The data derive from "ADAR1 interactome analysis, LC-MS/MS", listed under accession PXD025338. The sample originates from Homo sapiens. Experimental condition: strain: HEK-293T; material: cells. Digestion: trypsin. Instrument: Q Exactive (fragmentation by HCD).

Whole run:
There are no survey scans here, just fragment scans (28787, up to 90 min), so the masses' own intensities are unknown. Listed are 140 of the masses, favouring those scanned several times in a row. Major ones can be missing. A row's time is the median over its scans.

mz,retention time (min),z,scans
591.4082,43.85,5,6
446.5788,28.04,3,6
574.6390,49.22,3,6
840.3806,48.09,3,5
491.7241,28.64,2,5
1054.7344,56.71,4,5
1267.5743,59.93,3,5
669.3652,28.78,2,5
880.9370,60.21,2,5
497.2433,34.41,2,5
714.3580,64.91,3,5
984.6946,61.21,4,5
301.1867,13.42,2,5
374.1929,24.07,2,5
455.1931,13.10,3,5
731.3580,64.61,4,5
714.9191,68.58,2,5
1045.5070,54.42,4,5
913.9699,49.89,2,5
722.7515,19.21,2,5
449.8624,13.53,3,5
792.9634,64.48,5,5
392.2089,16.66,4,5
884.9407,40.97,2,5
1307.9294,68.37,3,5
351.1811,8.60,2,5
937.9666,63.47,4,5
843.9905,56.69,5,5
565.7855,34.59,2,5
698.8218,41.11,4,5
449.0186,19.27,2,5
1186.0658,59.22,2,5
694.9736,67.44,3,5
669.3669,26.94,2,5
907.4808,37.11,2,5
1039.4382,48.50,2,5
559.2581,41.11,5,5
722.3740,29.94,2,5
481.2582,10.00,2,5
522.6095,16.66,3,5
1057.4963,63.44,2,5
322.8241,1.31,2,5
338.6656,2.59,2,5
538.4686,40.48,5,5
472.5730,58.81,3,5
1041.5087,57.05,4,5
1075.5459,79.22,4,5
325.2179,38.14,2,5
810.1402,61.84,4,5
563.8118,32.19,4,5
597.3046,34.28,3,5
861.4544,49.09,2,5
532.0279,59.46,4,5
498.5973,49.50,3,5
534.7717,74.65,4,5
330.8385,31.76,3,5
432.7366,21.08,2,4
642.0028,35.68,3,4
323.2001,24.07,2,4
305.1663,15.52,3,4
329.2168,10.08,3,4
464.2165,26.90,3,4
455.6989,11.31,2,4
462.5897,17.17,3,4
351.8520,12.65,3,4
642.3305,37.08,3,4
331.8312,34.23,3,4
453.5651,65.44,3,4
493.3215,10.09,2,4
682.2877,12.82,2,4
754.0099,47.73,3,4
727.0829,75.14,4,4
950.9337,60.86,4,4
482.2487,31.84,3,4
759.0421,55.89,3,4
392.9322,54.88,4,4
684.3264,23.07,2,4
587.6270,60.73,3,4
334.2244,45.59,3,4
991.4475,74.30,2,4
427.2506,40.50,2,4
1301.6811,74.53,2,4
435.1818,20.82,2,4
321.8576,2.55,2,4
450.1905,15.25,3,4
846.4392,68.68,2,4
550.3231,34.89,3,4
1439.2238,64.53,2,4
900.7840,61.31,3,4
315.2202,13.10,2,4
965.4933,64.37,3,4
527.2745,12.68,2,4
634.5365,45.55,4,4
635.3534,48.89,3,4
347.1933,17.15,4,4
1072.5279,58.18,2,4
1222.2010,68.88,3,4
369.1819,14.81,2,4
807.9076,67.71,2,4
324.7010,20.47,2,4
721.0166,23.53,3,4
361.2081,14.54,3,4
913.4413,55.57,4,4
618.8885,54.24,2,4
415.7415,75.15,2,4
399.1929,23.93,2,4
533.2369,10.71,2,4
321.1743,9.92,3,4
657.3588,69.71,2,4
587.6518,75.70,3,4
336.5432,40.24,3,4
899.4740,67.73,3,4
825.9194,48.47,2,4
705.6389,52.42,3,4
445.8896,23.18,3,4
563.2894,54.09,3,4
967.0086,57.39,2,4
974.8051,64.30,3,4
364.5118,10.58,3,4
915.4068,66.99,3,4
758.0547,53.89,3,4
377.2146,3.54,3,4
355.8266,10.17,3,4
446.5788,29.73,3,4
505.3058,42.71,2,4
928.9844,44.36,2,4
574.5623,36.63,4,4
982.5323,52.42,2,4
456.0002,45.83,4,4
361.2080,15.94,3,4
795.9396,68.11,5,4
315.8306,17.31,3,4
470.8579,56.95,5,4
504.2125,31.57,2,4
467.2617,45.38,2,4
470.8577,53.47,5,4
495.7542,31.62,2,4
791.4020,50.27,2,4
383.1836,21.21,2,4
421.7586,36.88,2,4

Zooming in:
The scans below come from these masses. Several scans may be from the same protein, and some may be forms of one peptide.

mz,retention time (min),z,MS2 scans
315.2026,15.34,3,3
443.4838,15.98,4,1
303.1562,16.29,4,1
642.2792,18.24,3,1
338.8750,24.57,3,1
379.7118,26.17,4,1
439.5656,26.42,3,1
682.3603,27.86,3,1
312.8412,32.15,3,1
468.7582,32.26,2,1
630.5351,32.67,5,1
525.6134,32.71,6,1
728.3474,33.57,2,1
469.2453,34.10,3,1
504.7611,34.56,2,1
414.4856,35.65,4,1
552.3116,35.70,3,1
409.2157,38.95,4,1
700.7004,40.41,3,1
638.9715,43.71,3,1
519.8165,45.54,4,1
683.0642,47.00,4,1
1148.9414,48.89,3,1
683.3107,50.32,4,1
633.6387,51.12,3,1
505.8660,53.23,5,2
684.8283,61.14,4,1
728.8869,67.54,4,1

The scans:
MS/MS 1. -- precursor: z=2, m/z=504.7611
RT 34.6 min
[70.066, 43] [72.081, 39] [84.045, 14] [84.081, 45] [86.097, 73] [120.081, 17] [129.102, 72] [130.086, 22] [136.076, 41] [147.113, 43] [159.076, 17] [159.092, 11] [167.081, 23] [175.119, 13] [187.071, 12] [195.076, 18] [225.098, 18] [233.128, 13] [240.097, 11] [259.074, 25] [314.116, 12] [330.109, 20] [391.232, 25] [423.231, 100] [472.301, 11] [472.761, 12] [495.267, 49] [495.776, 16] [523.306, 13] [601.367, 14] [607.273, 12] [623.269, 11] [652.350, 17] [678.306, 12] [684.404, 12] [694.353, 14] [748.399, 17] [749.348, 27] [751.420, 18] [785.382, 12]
Ion assignments:
P immonium 70.066
V immonium 72.081
K-NH3 immonium 84.081
L/I immonium 86.097
y1-H2O 129.102
y1-NH3 130.086
Y immonium 136.076
y1 147.113
a2 233.128
y8-CH4SO++ 391.232
y8++ 423.231
precursor-CH4SO++ 472.761
y6 601.367
y7-CH4SO 684.404
y7 748.399
Candidate peptides:
1) YPM(+15.99)AVGLNK - high

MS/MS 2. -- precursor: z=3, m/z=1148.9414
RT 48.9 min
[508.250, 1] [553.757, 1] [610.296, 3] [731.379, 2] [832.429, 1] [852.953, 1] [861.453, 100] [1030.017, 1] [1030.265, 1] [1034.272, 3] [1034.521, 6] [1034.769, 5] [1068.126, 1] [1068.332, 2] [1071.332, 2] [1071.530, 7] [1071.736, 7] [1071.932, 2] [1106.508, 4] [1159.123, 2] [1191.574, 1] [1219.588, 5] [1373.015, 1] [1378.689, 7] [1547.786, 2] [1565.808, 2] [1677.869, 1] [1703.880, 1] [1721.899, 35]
Ion assignments: -
Candidate peptides: unidentified

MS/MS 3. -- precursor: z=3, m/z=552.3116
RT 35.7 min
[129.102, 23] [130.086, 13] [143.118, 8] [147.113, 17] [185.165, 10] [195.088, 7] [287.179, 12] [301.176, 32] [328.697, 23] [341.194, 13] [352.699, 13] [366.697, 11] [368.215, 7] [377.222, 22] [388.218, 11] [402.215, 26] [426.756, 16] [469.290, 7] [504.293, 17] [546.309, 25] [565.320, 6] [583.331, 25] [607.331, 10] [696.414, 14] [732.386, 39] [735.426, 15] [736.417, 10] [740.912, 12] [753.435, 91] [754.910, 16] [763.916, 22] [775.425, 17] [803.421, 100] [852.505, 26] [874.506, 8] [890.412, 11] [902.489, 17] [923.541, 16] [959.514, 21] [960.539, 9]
Ion assignments:
y1-H2O 129.102
y1-NH3 130.086
y1 147.113
int(GH) 195.088
b5++ 301.176
y3 341.194
b6++ 366.697
y7++ 377.222
b7++ 402.215
y8++ 426.756
y4 469.290
b4 504.293
precursor-H2O+++ 546.309
y5 583.331
y6 696.414
b6 732.386
y7-NH3 736.417
y7 753.435
b14++ 754.910
a7 775.425
b7 803.421
y8 852.505
b8 902.489
y9 923.541
b9 959.514
Candidate peptides:
1) ALRYPMAVGLNKGHK - high

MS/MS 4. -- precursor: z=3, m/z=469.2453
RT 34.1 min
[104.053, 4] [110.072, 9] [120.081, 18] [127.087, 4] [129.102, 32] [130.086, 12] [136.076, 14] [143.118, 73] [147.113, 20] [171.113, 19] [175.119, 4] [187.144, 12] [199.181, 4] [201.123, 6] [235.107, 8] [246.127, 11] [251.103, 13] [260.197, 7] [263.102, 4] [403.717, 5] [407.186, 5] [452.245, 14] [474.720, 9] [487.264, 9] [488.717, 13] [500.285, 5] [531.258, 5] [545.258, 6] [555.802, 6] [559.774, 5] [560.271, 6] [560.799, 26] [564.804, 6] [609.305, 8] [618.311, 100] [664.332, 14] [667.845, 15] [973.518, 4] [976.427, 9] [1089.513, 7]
Ion assignments:
H immonium 110.072
F immonium 120.081
y1-H2O 129.102
y1-NH3 130.086
Y immonium 136.076
a2 143.118
y1 147.113
b2 171.113
int(DF-CO) 235.107
y2 260.197
int(DF) 263.102
y8++ 487.264
y9++ 560.799
y10-H2O++ 609.305
y10++ 618.311
y11++ 667.845
y8 973.518
Candidate peptides:
1) AVDFAERHGYIK - high

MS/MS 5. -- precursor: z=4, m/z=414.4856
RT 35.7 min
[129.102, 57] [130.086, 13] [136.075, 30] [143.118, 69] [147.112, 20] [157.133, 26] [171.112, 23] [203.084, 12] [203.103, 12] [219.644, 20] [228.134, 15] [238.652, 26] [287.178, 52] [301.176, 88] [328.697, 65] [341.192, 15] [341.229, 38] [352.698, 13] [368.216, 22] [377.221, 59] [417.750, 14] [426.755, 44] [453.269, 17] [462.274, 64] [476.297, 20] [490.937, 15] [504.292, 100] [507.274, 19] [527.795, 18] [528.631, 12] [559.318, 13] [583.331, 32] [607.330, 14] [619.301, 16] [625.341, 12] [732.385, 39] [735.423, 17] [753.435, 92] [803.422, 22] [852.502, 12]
The same neutral mass as scan 3, in a different charge state and at about the same time. Shared peaks include that scan's b7, y1, y3, y5, y7, y7++, y8 and y8++.
Ion assignments:
y1-H2O 129.102
y1-NH3 130.086
Y immonium 136.075
int(AV-CO) 143.118
y1 147.112
a2 157.133
int(AV) 171.112
int(MA) 203.084
int(LN) 228.134
b5++ 301.176
y3 341.192
b3 341.229
y7++ 377.221
y8++ 426.755
y9++ 462.274
a4 476.297
y13+++ 490.937
b4 504.292
y10++ 527.795
y14+++ 528.631
y5 583.331
b6 732.385
y7 753.435
b7 803.422
y8 852.502
Candidate peptides:
1) ALRYPMAVGLNKGHK - high

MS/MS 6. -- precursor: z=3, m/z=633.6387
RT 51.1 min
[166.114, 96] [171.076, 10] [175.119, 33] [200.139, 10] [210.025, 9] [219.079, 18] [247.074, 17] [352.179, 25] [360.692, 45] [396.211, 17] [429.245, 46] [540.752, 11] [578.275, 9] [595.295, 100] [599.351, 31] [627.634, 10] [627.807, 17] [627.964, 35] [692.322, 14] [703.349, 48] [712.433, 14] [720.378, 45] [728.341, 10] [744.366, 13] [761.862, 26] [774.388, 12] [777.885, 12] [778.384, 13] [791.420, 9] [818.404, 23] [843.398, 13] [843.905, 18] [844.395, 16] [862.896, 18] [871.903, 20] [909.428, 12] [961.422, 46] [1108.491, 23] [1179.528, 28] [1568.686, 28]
Ion assignments:
y2++ 166.114
y1 175.119
a2 219.079
b2 247.074
y5-NH3++ 352.179
y5++ 360.692
y6++ 396.211
y9++ 578.275
y14+++ 595.295
precursor-H2O+++ 627.634
y10++ 627.807
precursor-NH3+++ 627.964
y11++ 692.322
y5-NH3 703.349
y5 720.378
b6 744.366
y12-NH3++ 761.862
y6-NH3 774.388
y6 791.420
y13-NH3++ 818.404
b14++ 862.896
b8 961.422
b9 1108.491
b10 1179.528
b13 1568.686
Candidate peptides:
1) DMIREVC(+57.02)GFAPYERR - high

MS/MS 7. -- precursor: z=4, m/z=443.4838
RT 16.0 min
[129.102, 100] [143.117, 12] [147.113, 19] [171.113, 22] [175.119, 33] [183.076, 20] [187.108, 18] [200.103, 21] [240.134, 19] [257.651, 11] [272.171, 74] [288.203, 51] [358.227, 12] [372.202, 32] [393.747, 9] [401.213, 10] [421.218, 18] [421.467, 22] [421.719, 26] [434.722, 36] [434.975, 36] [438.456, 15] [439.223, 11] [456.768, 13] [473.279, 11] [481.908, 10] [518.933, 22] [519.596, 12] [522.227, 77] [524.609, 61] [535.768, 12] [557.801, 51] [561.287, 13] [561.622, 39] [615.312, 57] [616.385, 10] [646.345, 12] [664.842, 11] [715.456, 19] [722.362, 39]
Ion assignments: -
Candidate peptides: no reliable match

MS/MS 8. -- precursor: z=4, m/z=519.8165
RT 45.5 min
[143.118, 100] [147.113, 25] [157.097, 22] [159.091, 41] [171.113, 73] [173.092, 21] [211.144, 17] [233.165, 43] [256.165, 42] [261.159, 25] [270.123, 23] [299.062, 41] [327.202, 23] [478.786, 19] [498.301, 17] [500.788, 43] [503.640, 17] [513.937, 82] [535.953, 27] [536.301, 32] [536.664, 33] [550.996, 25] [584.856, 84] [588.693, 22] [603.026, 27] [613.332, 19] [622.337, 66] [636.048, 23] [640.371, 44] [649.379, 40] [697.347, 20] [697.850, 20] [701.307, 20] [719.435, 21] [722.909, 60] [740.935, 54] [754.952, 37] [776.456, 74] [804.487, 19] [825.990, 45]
Ion assignments:
a2 143.118
b2 171.113
int(VVG) 256.165
b4 327.202
y16+++ 550.996
y18+++ 603.026
y19+++ 636.048
b14++ 640.371
y14++ 740.935
y15++ 776.456
y16++ 825.990
Candidate peptides:
1) AVVGVVAGGGRIDKPILK(+43.01)AGR - very low
2) AVVGVVAGGGRIDK(+43.01)PILKAGR - very low
The fragments leave the site open.

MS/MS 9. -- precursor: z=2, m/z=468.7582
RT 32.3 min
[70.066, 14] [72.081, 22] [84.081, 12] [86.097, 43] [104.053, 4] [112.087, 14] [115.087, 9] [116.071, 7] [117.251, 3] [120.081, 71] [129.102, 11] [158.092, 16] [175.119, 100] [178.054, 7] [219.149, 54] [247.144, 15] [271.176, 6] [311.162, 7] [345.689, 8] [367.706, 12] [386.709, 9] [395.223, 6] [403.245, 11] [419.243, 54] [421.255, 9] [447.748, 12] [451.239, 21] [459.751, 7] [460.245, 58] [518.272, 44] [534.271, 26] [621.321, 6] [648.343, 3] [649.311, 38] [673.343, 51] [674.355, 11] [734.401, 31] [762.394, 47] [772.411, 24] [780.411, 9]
Ion assignments:
V immonium 72.081
L/I immonium 86.097
M immonium 104.053
R-NH3 immonium 112.087
F immonium 120.081
y1-NH3 158.092
y1 175.119
a2 219.149
b2 247.144
y2-NH3 271.176
y5++ 345.689
y6-NH3++ 386.709
y6++ 395.223
b3 403.245
y3 419.243
precursor-H2O++ 459.751
precursor-NH3++ 460.245
b4 518.272
y4 534.271
a5 621.321
b5 649.311
y5-NH3 673.343
a6 734.401
b6 762.394
y6-NH3 772.411
Candidate peptides:
1) FVRDMIR - high

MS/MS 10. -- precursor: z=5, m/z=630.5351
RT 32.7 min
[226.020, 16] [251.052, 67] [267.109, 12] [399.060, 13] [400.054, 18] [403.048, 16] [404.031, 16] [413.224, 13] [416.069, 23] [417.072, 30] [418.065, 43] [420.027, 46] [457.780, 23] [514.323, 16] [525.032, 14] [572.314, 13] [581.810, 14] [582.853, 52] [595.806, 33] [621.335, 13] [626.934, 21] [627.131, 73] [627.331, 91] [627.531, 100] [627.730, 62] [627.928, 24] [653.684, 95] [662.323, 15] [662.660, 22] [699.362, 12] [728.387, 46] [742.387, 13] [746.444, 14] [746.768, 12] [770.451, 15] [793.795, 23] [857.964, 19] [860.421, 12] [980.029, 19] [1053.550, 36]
Ion assignments:
int(EH) 267.109
b8++ 413.224
y8++ 457.780
y9++ 514.323
y16+++ 572.314
y10++ 582.853
b11++ 595.806
y17+++ 621.335
precursor-H2O^5 626.934
precursor-NH3^5 627.131
precursor-NH3^5 13C 627.331
precursor-NH3^5 13C2 627.531
precursor-NH3^5 13C3 627.730
y18+++ 653.684
b19+++ 662.323
b19+++ 13C 662.660
b7 728.387
y20+++ 742.387
y16++ 857.964
b17++ 860.421
y18++ 980.029
b10 1053.550
Candidate peptides:
1) VRGVAMNPVEHPFGGGNHQHIGKPSTIRR - fairly high

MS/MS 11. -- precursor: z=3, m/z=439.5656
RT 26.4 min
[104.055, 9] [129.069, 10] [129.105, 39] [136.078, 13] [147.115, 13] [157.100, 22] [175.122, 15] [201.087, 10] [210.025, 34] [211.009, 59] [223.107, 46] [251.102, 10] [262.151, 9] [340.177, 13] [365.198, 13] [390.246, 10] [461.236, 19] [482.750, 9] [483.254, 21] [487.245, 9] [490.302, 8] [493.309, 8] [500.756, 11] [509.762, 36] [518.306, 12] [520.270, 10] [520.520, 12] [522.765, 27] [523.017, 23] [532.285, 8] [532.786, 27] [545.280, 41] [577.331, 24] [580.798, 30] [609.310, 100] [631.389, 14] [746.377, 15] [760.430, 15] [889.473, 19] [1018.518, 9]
Ion assignments:
int(AE) 201.087
y2 262.151
y3 390.246
y8-H2O++ 500.756
y8++ 509.762
y4 518.306
y9++ 545.280
y10++ 580.798
y11++ 609.310
y5 631.389
y6 760.430
y7 889.473
y8 1018.518
Candidate peptides:
1) VGAAEEELQKSR - high

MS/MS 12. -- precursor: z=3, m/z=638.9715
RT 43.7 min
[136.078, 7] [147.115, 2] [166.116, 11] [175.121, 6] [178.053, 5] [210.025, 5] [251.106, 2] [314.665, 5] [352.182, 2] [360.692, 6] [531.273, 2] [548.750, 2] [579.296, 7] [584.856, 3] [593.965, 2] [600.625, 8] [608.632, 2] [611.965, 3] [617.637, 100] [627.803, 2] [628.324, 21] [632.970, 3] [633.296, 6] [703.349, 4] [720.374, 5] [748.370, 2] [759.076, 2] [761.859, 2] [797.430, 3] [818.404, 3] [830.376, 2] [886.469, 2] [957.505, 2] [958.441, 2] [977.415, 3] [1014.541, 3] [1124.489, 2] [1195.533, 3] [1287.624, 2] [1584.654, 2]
Against scan 6, this peptide measures about 16.00 Da heavier. The peaks in common include that scan's y1, y2++, y5, y5++ and y10++. Moved by the same mass, divided by the ion's charge: that scan's b8 to 977.415, b9 to 1124.489, b10 to 1195.533, b13 to 1584.654, y14+++ to 600.625.
Ion assignments:
Y immonium 136.078
y2++ 166.116
y1 175.121
y5-NH3++ 352.182
y5++ 360.692
y14+++ 600.625
precursor-CH4SO+++ 617.637
y10++ 627.803
precursor-H2O+++ 632.970
precursor-NH3+++ 633.296
y5-NH3 703.349
y5 720.374
y12-NH3++ 761.859
y13-NH3++ 818.404
b8 977.415
b9 1124.489
b10 1195.533
b13 1584.654
Candidate peptides:
1) DM(+15.99)IREVC(+57.02)GFAPYERR - fairly high

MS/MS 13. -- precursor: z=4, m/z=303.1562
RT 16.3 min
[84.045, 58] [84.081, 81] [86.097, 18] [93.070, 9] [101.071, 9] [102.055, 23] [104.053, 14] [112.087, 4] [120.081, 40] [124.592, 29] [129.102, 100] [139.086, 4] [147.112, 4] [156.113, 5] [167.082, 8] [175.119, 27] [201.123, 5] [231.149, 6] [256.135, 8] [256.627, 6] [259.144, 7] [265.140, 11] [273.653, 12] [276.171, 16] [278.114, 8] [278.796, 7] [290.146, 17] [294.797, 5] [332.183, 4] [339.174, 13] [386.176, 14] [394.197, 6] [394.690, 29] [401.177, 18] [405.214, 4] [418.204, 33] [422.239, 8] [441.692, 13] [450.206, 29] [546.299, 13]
Ion assignments:
E-H2O immonium 84.045
K-NH3 immonium 84.081
Q immonium 101.071
E immonium 102.055
M immonium 104.053
R-NH3 immonium 112.087
F immonium 120.081
y1 175.119
b2-NH3 259.144
y4-NH3++ 265.140
y4++ 273.653
b2 276.171
y2 290.146
y5++ 339.174
y6-H2O++ 394.197
y6-NH3++ 394.690
y3-NH3 401.177
b3 405.214
y3 418.204
y4 546.299
Candidate peptides:
1) KFEQMKQDR - high

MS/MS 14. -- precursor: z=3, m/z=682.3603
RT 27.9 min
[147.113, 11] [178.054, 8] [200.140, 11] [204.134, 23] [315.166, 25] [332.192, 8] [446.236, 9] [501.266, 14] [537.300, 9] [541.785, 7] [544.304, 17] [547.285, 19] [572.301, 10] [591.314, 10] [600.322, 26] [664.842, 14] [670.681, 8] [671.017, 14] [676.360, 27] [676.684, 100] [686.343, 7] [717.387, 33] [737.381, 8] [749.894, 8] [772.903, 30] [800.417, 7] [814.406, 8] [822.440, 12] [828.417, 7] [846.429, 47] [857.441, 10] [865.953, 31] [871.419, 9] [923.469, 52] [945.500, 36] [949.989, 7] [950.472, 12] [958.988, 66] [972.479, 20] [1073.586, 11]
Ion assignments:
y1 147.113
b2 200.140
y2 204.134
b3 315.166
y3 332.192
y4 446.236
b5 501.266
y10++ 537.300
b11-H2O++ 541.785
a6 544.304
y5 547.285
b6 572.301
b12-H2O++ 591.314
b12++ 600.322
b13++ 664.842
precursor-H2O+++ 676.360
precursor-NH3+++ 676.684
b7 686.343
y7 717.387
y14++ 737.381
b15++ 749.894
y15++ 772.903
b16++ 800.417
b8 814.406
y16++ 822.440
y8-H2O 828.417
y8 846.429
b17++ 857.441
y17++ 865.953
b9 871.419
y18++ 923.469
y9 945.500
b19++ 949.989
y19-NH3++ 950.472
y19++ 958.988
b10 972.479
y10 1073.586
Candidate peptides:
1) KADSVANQGTKVEGITNQGK - high

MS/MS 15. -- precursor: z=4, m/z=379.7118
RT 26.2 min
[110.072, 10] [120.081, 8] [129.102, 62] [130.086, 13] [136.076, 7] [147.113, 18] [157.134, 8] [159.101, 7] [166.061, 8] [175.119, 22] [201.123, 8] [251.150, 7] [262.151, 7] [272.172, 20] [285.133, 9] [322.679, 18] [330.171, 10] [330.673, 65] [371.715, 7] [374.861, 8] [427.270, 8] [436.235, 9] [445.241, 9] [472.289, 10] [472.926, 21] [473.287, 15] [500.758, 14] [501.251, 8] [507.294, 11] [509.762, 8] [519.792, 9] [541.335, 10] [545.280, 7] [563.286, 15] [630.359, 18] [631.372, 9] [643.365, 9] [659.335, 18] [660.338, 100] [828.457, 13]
Against scan 11, this peptide measures about 199.14 Da heavier. Recurring here: that scan's y2, y8++ and y9++.
Ion assignments:
y1 175.119
y2 262.151
y6-H2O++ 371.715
b5 427.270
y7-H2O++ 436.235
y7++ 445.241
y8-H2O++ 500.758
y8-NH3++ 501.251
y8++ 509.762
y9++ 545.280
Candidate peptides:
1) AKVGAAEEELQKSR - fairly high

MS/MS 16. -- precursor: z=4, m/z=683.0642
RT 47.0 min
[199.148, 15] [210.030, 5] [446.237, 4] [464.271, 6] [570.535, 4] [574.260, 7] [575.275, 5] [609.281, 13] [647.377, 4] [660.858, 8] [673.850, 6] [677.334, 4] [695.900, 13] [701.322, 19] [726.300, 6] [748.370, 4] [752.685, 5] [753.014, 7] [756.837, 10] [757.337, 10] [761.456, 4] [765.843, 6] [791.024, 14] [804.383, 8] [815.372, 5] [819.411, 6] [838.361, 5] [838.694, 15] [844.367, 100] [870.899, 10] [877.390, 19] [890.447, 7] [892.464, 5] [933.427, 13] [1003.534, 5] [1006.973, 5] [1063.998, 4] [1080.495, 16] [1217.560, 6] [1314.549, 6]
Ion assignments:
y4 446.237
y5 575.275
y10++ 609.281
y20+++ 752.685
y20+++ 13C 753.014
b14++ 756.837
b14++ 13C 757.337
y21+++ 791.024
y7 804.383
y22+++ 844.367
y15++ 870.899
y23+++ 877.390
y8 933.427
y18++ 1006.973
y19++ 1063.998
y9 1080.495
y10 1217.560
Candidate peptides:
1) VVC(+57.02)DENGSKGYGFVHFETQEAAER - high

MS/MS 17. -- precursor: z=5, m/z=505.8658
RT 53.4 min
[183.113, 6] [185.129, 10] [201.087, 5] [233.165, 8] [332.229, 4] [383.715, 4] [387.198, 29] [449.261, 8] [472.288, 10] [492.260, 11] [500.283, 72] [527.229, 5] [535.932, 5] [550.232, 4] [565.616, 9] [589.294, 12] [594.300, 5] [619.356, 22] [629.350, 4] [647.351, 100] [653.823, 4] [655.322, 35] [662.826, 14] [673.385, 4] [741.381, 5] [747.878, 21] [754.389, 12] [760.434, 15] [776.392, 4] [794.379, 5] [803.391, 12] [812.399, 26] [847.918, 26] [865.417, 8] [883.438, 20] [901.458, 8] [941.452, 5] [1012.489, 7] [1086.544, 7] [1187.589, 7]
Ion assignments:
int(IA) 185.129
int(AE) 201.087
y3 332.229
b3 387.198
a4 472.288
y4 492.260
b4 500.283
y15+++ 565.616
y16+++ 589.294
y10++ 594.300
a5 619.356
b5 647.351
y11-H2O++ 653.823
y5 655.322
y11++ 662.826
y13++ 747.878
y6 754.389
b6 760.434
y14-H2O++ 803.391
y14++ 812.399
y15++ 847.918
y16++ 883.438
y7 901.458
y8-NH3 1012.489
y9 1086.544
y10 1187.589
Candidate peptides:
1) RTELFIAAEGIHTGQFVYC(+57.02)GKK - high

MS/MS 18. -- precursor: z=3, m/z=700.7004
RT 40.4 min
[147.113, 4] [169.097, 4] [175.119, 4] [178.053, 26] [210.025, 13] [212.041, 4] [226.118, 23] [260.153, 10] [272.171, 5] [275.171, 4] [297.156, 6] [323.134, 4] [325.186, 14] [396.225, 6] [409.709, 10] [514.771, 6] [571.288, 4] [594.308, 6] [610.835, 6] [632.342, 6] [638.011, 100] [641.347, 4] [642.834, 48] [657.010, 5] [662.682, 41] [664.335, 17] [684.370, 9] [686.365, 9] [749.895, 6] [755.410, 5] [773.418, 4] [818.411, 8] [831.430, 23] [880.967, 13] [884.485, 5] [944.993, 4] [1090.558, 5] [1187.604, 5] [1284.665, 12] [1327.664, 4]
Ion assignments:
y1 147.113
b3-NH3 323.134
int(PQV) 325.186
y10++ 594.308
y11-CH4SO++ 610.835
y11++ 642.834
y17+++ 662.682
y13++ 749.895
y14++ 831.430
y15++ 880.967
y16++ 944.993
y9 1090.558
y10 1187.604
y11 1284.665
Candidate peptides:
1) (+43.01)-APQVYTIPPPKEQM(+15.99)AKDK - very low

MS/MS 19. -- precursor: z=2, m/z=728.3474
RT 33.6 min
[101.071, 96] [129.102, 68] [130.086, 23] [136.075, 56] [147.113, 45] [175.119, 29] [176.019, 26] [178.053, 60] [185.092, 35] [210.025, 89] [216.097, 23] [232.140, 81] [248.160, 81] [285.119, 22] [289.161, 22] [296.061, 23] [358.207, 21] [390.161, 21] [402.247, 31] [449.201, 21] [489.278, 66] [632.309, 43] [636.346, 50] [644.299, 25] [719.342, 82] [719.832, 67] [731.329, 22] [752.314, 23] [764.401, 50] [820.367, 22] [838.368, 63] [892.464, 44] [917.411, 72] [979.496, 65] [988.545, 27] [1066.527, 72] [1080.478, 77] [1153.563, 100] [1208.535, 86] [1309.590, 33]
Ion assignments:
Q immonium 101.071
y1-H2O 129.102
y1-NH3 130.086
Y immonium 136.075
y1 147.113
y2 248.160
y3-H2O 358.207
b6 644.299
precursor-H2O++ 719.342
precursor-NH3++ 719.832
b7 731.329
b8 917.411
b9 1080.478
b10 1208.535
b11 1309.590
Candidate peptides:
1) SRAEAESWYQTK - fairly high
Probably mixed in: SSQSSSQQFSGIGR (2+), giving y1 175.119, y2 232.140, b4 390.161, y4 402.247, y5 489.278, y6 636.346, y7 764.401, y8 892.464, y9 979.496, y10 1066.527, y11 1153.563

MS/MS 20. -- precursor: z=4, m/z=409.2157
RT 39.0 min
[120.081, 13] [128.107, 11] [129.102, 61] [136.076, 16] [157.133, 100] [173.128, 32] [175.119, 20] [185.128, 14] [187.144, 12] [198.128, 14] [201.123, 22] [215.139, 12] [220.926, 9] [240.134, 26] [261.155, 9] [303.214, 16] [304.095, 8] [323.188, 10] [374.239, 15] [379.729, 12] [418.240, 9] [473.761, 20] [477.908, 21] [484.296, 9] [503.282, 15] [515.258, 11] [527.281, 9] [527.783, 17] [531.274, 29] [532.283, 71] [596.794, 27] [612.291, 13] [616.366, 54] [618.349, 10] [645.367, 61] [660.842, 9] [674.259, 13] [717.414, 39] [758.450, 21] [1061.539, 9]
Ion assignments:
y1-H2O 129.102
a2 157.133
b2 185.128
y2 303.214
int(MN(+0.98)G) 304.095
y5++ 323.188
y6++ 379.729
y3 418.240
y8++ 473.761
y4-NH3 515.258
y9++ 531.274
y4 532.283
y10++ 596.794
y5 645.367
y11++ 660.842
y6 758.450
y9 1061.539
Candidate peptides:
1) AIEKMN(+0.98)GMLLNDRK - high

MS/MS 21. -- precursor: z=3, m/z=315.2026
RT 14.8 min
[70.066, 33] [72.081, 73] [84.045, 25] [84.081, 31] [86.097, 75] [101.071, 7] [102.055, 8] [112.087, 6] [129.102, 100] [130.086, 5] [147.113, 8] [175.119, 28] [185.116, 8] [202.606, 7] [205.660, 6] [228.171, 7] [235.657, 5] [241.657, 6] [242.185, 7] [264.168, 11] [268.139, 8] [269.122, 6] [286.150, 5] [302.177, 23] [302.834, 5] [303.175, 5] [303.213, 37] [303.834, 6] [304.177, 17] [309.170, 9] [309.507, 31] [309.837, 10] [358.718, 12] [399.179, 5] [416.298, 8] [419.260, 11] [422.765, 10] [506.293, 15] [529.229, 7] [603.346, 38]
Ion assignments:
P immonium 70.066
V immonium 72.081
K-NH3 immonium 84.081
L/I immonium 86.097
y1-H2O 129.102
y1-NH3 130.086
y1 147.113
b2 228.171
int(KL) 242.185
y6++ 302.177
y7++ 358.718
y4 419.260
y8++ 422.765
y5 506.293
y6 603.346
Candidate peptides:
1) VKLPSGSKK - high

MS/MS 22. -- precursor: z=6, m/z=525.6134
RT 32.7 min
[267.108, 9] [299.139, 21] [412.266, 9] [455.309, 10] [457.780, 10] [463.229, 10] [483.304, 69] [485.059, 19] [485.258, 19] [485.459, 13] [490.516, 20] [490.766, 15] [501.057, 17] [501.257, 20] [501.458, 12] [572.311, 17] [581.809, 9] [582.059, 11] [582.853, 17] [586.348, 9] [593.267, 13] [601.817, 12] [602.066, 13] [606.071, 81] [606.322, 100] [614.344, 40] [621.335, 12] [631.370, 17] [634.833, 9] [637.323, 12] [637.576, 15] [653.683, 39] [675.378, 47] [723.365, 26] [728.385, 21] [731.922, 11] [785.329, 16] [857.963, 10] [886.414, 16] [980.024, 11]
The same neutral mass as scan 10, in a different charge state and at about the same time. Recurring here: that scan's b7, y8++, y10++, y16++, y16+++, y17+++, y18++ and y18+++.
Ion assignments:
b4 412.266
a5 455.309
y8++ 457.780
int(PVEH) 463.229
b5 483.304
y16+++ 572.311
y10++ 582.853
a6 586.348
b6 614.344
y17+++ 621.335
y18+++ 653.683
b7 728.385
y16++ 857.963
y18++ 980.024
Candidate peptides:
1) VRGVAMNPVEHPFGGGNHQHIGKPSTIRR - fairly high

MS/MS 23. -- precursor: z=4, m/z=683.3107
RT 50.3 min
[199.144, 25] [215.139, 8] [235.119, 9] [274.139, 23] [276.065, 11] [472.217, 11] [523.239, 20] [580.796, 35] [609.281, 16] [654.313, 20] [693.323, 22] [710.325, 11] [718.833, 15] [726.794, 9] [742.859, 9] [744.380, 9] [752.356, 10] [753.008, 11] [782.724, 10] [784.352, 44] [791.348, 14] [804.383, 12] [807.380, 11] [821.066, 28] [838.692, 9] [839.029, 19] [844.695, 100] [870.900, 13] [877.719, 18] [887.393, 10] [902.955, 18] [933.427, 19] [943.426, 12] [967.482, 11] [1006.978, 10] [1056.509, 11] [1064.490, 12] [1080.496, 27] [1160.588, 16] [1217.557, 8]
Compared with scan 16, this peptide measures about 0.99 Da heavier. The peaks in common include scan 16's y7, y8, y9, y10, y10++, y15++ and y18++. Moved by the same mass, divided by the ion's charge: that scan's y19++ to 1064.490, y20+++ to 753.008, y21+++ to 791.348, y22+++ to 844.695, y23+++ to 877.719.
Ion assignments:
b2 199.144
int(C(+57.02)D) 276.065
y10++ 609.281
y20+++ 753.008
y21+++ 791.348
y7 804.383
y22+++ 844.695
y15++ 870.900
y23+++ 877.719
y8 933.427
y18++ 1006.978
y19++ 1064.490
y9 1080.496
y10 1217.557
Candidate peptides:
1) VVC(+57.02)DEN(+0.98)GSKGYGFVHFETQEAAER - fairly high

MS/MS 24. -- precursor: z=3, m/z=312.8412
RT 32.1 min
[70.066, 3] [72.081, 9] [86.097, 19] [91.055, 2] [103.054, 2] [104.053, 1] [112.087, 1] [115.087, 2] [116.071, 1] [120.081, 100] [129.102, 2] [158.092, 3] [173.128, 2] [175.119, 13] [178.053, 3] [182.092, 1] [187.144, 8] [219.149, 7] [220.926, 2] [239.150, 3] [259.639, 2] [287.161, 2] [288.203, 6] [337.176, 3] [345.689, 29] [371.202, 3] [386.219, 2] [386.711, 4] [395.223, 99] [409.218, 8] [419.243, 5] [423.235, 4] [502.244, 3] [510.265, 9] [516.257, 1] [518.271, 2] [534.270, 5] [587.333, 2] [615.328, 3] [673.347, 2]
The same neutral mass as scan 9, at another charge and at about the same time. Recurring here: scan 9's b4, y1, y3, y4, y5++ and y6++.
Ion assignments:
V immonium 72.081
L/I immonium 86.097
M immonium 104.053
R-NH3 immonium 112.087
F immonium 120.081
y1-NH3 158.092
y1 175.119
a2 219.149
b4++ 259.639
y2 288.203
y5-NH3++ 337.176
y5++ 345.689
int(VRD) 371.202
b3-NH3 386.219
y6-NH3++ 386.711
y6++ 395.223
y3 419.243
int(VRDM) 502.244
y4-H2O 516.257
b4 518.271
y4 534.270
y5-NH3 673.347
Candidate peptides:
1) FVRDMIR - high

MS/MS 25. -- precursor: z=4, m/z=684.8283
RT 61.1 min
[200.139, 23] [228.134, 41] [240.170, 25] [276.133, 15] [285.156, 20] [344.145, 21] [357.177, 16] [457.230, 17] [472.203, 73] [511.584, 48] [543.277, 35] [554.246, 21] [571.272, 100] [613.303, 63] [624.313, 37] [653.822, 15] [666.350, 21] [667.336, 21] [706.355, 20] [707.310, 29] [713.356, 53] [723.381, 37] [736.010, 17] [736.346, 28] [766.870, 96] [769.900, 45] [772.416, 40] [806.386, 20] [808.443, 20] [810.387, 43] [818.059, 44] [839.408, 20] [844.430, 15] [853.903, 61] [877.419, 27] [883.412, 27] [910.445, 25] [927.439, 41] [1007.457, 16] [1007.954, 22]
Ion assignments:
y14+++ 511.584
int(FVC(+57.02)F) 554.246
b6 624.313
y12++ 653.822
b7-NH3 706.355
y6 707.310
b7 723.381
y14++ 766.870
y7 806.386
y15++ 810.387
y16++ 853.903
y8 877.419
b8 883.412
y17++ 927.439
y18++ 1007.457
y18++ 13C 1007.954
Candidate peptides:
1) SKGFGFVC(+57.02)FSSPEEATKAVTEMNGR - fairly high

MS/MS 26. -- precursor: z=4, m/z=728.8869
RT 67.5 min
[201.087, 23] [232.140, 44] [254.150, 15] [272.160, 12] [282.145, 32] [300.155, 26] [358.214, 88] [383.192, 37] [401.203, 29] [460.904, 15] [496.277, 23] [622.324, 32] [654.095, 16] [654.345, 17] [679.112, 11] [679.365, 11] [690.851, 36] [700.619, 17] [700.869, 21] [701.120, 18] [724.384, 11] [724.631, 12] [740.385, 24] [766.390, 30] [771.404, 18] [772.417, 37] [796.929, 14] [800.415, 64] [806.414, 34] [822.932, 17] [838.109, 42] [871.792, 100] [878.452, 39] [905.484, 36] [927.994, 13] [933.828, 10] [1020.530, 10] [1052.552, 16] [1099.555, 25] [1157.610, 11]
Ion assignments:
b2 201.087
y2 232.140
a3 272.160
b3-H2O 282.145
b3 300.155
y6++ 358.214
b4-H2O 383.192
b4 401.203
y12+++ 460.904
b5-H2O 496.277
y11++ 622.324
y23++++ 654.095
y23++++ 13C 654.345
y12++ 690.851
y25++++ 700.619
y25++++ 13C 700.869
y25++++ 13C2 701.120
precursor-H2O++++ 724.384
precursor-NH3++++ 724.631
y13++ 740.385
y20+++ 771.404
y14++ 796.929
y21+++ 800.415
y22+++ 838.109
y23+++ 871.792
y15++ 878.452
y16++ 927.994
y25+++ 933.828
b20++ 1099.555
b11 1157.610
Candidate peptides:
1) (+42.01)-ASVTLSEAEKVYIVHGVQEDLRVDGR - high

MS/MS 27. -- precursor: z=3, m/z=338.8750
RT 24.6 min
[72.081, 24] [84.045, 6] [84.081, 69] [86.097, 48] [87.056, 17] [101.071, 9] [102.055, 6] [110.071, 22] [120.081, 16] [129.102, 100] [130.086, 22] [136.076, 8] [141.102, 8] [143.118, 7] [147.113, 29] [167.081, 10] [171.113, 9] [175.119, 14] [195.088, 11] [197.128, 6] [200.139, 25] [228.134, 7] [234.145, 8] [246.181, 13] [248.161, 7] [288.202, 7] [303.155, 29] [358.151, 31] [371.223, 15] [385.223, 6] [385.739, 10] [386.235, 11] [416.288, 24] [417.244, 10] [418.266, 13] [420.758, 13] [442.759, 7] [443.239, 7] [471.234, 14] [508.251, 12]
Ion assignments:
V immonium 72.081
K-NH3 immonium 84.081
L/I immonium 86.097
H immonium 110.071
y1-H2O 129.102
y1-NH3 130.086
Y immonium 136.076
y1 147.113
b2 195.088
y2 246.181
b3 358.151
b7++ 385.223
y4 416.288
a4 443.239
b4 471.234
Candidate peptides:
1) HGYIKGIVK - high

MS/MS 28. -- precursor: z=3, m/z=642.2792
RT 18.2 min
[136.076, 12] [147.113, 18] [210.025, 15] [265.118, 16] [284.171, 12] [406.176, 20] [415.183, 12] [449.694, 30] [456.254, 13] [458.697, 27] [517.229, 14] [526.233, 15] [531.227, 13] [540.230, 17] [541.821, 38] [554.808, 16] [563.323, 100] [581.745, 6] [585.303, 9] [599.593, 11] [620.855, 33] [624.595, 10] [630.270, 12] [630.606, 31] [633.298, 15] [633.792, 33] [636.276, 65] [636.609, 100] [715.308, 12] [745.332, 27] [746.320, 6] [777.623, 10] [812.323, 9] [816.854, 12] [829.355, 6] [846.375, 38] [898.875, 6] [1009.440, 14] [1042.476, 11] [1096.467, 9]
Ion assignments:
Y immonium 136.076
y1 147.113
a2 265.118
y2 284.171
b6-H2O++ 406.176
b6++ 415.183
b7-H2O++ 449.694
y4 456.254
b7++ 458.697
b8-H2O++ 531.227
b8++ 540.230
b9-H2O++ 581.745
y5 585.303
precursor-H2O+++ 636.276
precursor-NH3+++ 636.609
b5 715.308
y6 745.332
b6-NH3 812.323
y13++ 816.854
b6 829.355
y7 846.375
y8 1009.440
y9 1096.467
Candidate peptides:
1) EYERHNSYTC(+57.02)EATHK - high

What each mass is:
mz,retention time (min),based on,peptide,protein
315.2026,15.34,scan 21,VKLPSGSKK,RPL8
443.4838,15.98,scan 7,no label,-
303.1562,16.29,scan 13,KFEQMKQDR,PABPC1
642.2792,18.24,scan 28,EYERHNSYTC(+57.02)EATHK,-
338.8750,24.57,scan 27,HGYIKGIVK,RPL8
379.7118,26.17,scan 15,AKVGAAEEELQKSR,RRBP1
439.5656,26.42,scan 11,VGAAEEELQKSR,RRBP1
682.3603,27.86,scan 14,KADSVANQGTKVEGITNQGK,RRBP1
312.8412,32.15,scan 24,FVRDMIR,RPL36
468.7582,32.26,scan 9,FVRDMIR,RPL36
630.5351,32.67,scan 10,VRGVAMNPVEHPFGGGNHQHIGKPSTIRR,RPL8
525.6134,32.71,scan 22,VRGVAMNPVEHPFGGGNHQHIGKPSTIRR,RPL8
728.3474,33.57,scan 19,SRAEAESWYQTK,"KRT6A (or a close relative), a contaminant"
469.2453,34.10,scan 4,AVDFAERHGYIK,RPL8
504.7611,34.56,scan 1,YPM(+15.99)AVGLNK,RPL36
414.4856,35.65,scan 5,ALRYPMAVGLNKGHK,RPL36
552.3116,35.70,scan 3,ALRYPMAVGLNKGHK,RPL36
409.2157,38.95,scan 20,AIEKMN(+0.98)GMLLNDRK,PABPC1 (or a close relative)
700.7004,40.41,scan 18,(+43.01)-APQVYTIPPPKEQM(+15.99)AKDK (only a guess),-
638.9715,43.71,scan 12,DM(+15.99)IREVC(+57.02)GFAPYERR,RPL36
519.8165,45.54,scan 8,AVVGVVAGGGRIDKPILK(+43.01)AGR (only a guess),"RPL8, if the peptide is right"
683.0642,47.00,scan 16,VVC(+57.02)DENGSKGYGFVHFETQEAAER,PABPC1
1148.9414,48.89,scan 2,no label,-
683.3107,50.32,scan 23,VVC(+57.02)DEN(+0.98)GSKGYGFVHFETQEAAER,PABPC1
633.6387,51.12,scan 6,DMIREVC(+57.02)GFAPYERR,RPL36
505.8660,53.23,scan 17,RTELFIAAEGIHTGQFVYC(+57.02)GKK,RPL8
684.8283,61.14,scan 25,SKGFGFVC(+57.02)FSSPEEATKAVTEMNGR,PABPC1 (or a close relative)
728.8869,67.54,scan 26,(+42.01)-ASVTLSEAEKVYIVHGVQEDLRVDGR,EXOSC7

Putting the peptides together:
- Scans 1, 3, 5, 6, 9, 12 and 24: 4 peptides of Large ribosomal subunit protein eL36 (RPL36, Q9Y3U8). These scans cover residues 2-16 and 39-56 of its 105 residues.
- Scans 4, 10, 17, 21, 22 and 27: 5 peptides of Large ribosomal subunit protein uL2 (RPL8, P62917). These scans cover residues 31-46, 72-93, 148-156 and 199-227 of its 257 residues. Scan 8 may belong here too.
- Scans 11, 14 and 15: 3 peptides of Ribosome-binding protein 1 (RRBP1, Q9P2E9). These scans cover residues 549-568 and 1158-1171 of its 1410 residues.
- Scans 13, 16, 20, 23 and 25: 4 peptides of Polyadenylate-binding protein 1 (PABPC1, P11940). These scans cover residues 130-167, 279-287 and 332-356 of its 636 residues. 2 of the peptides could also come from a close relative.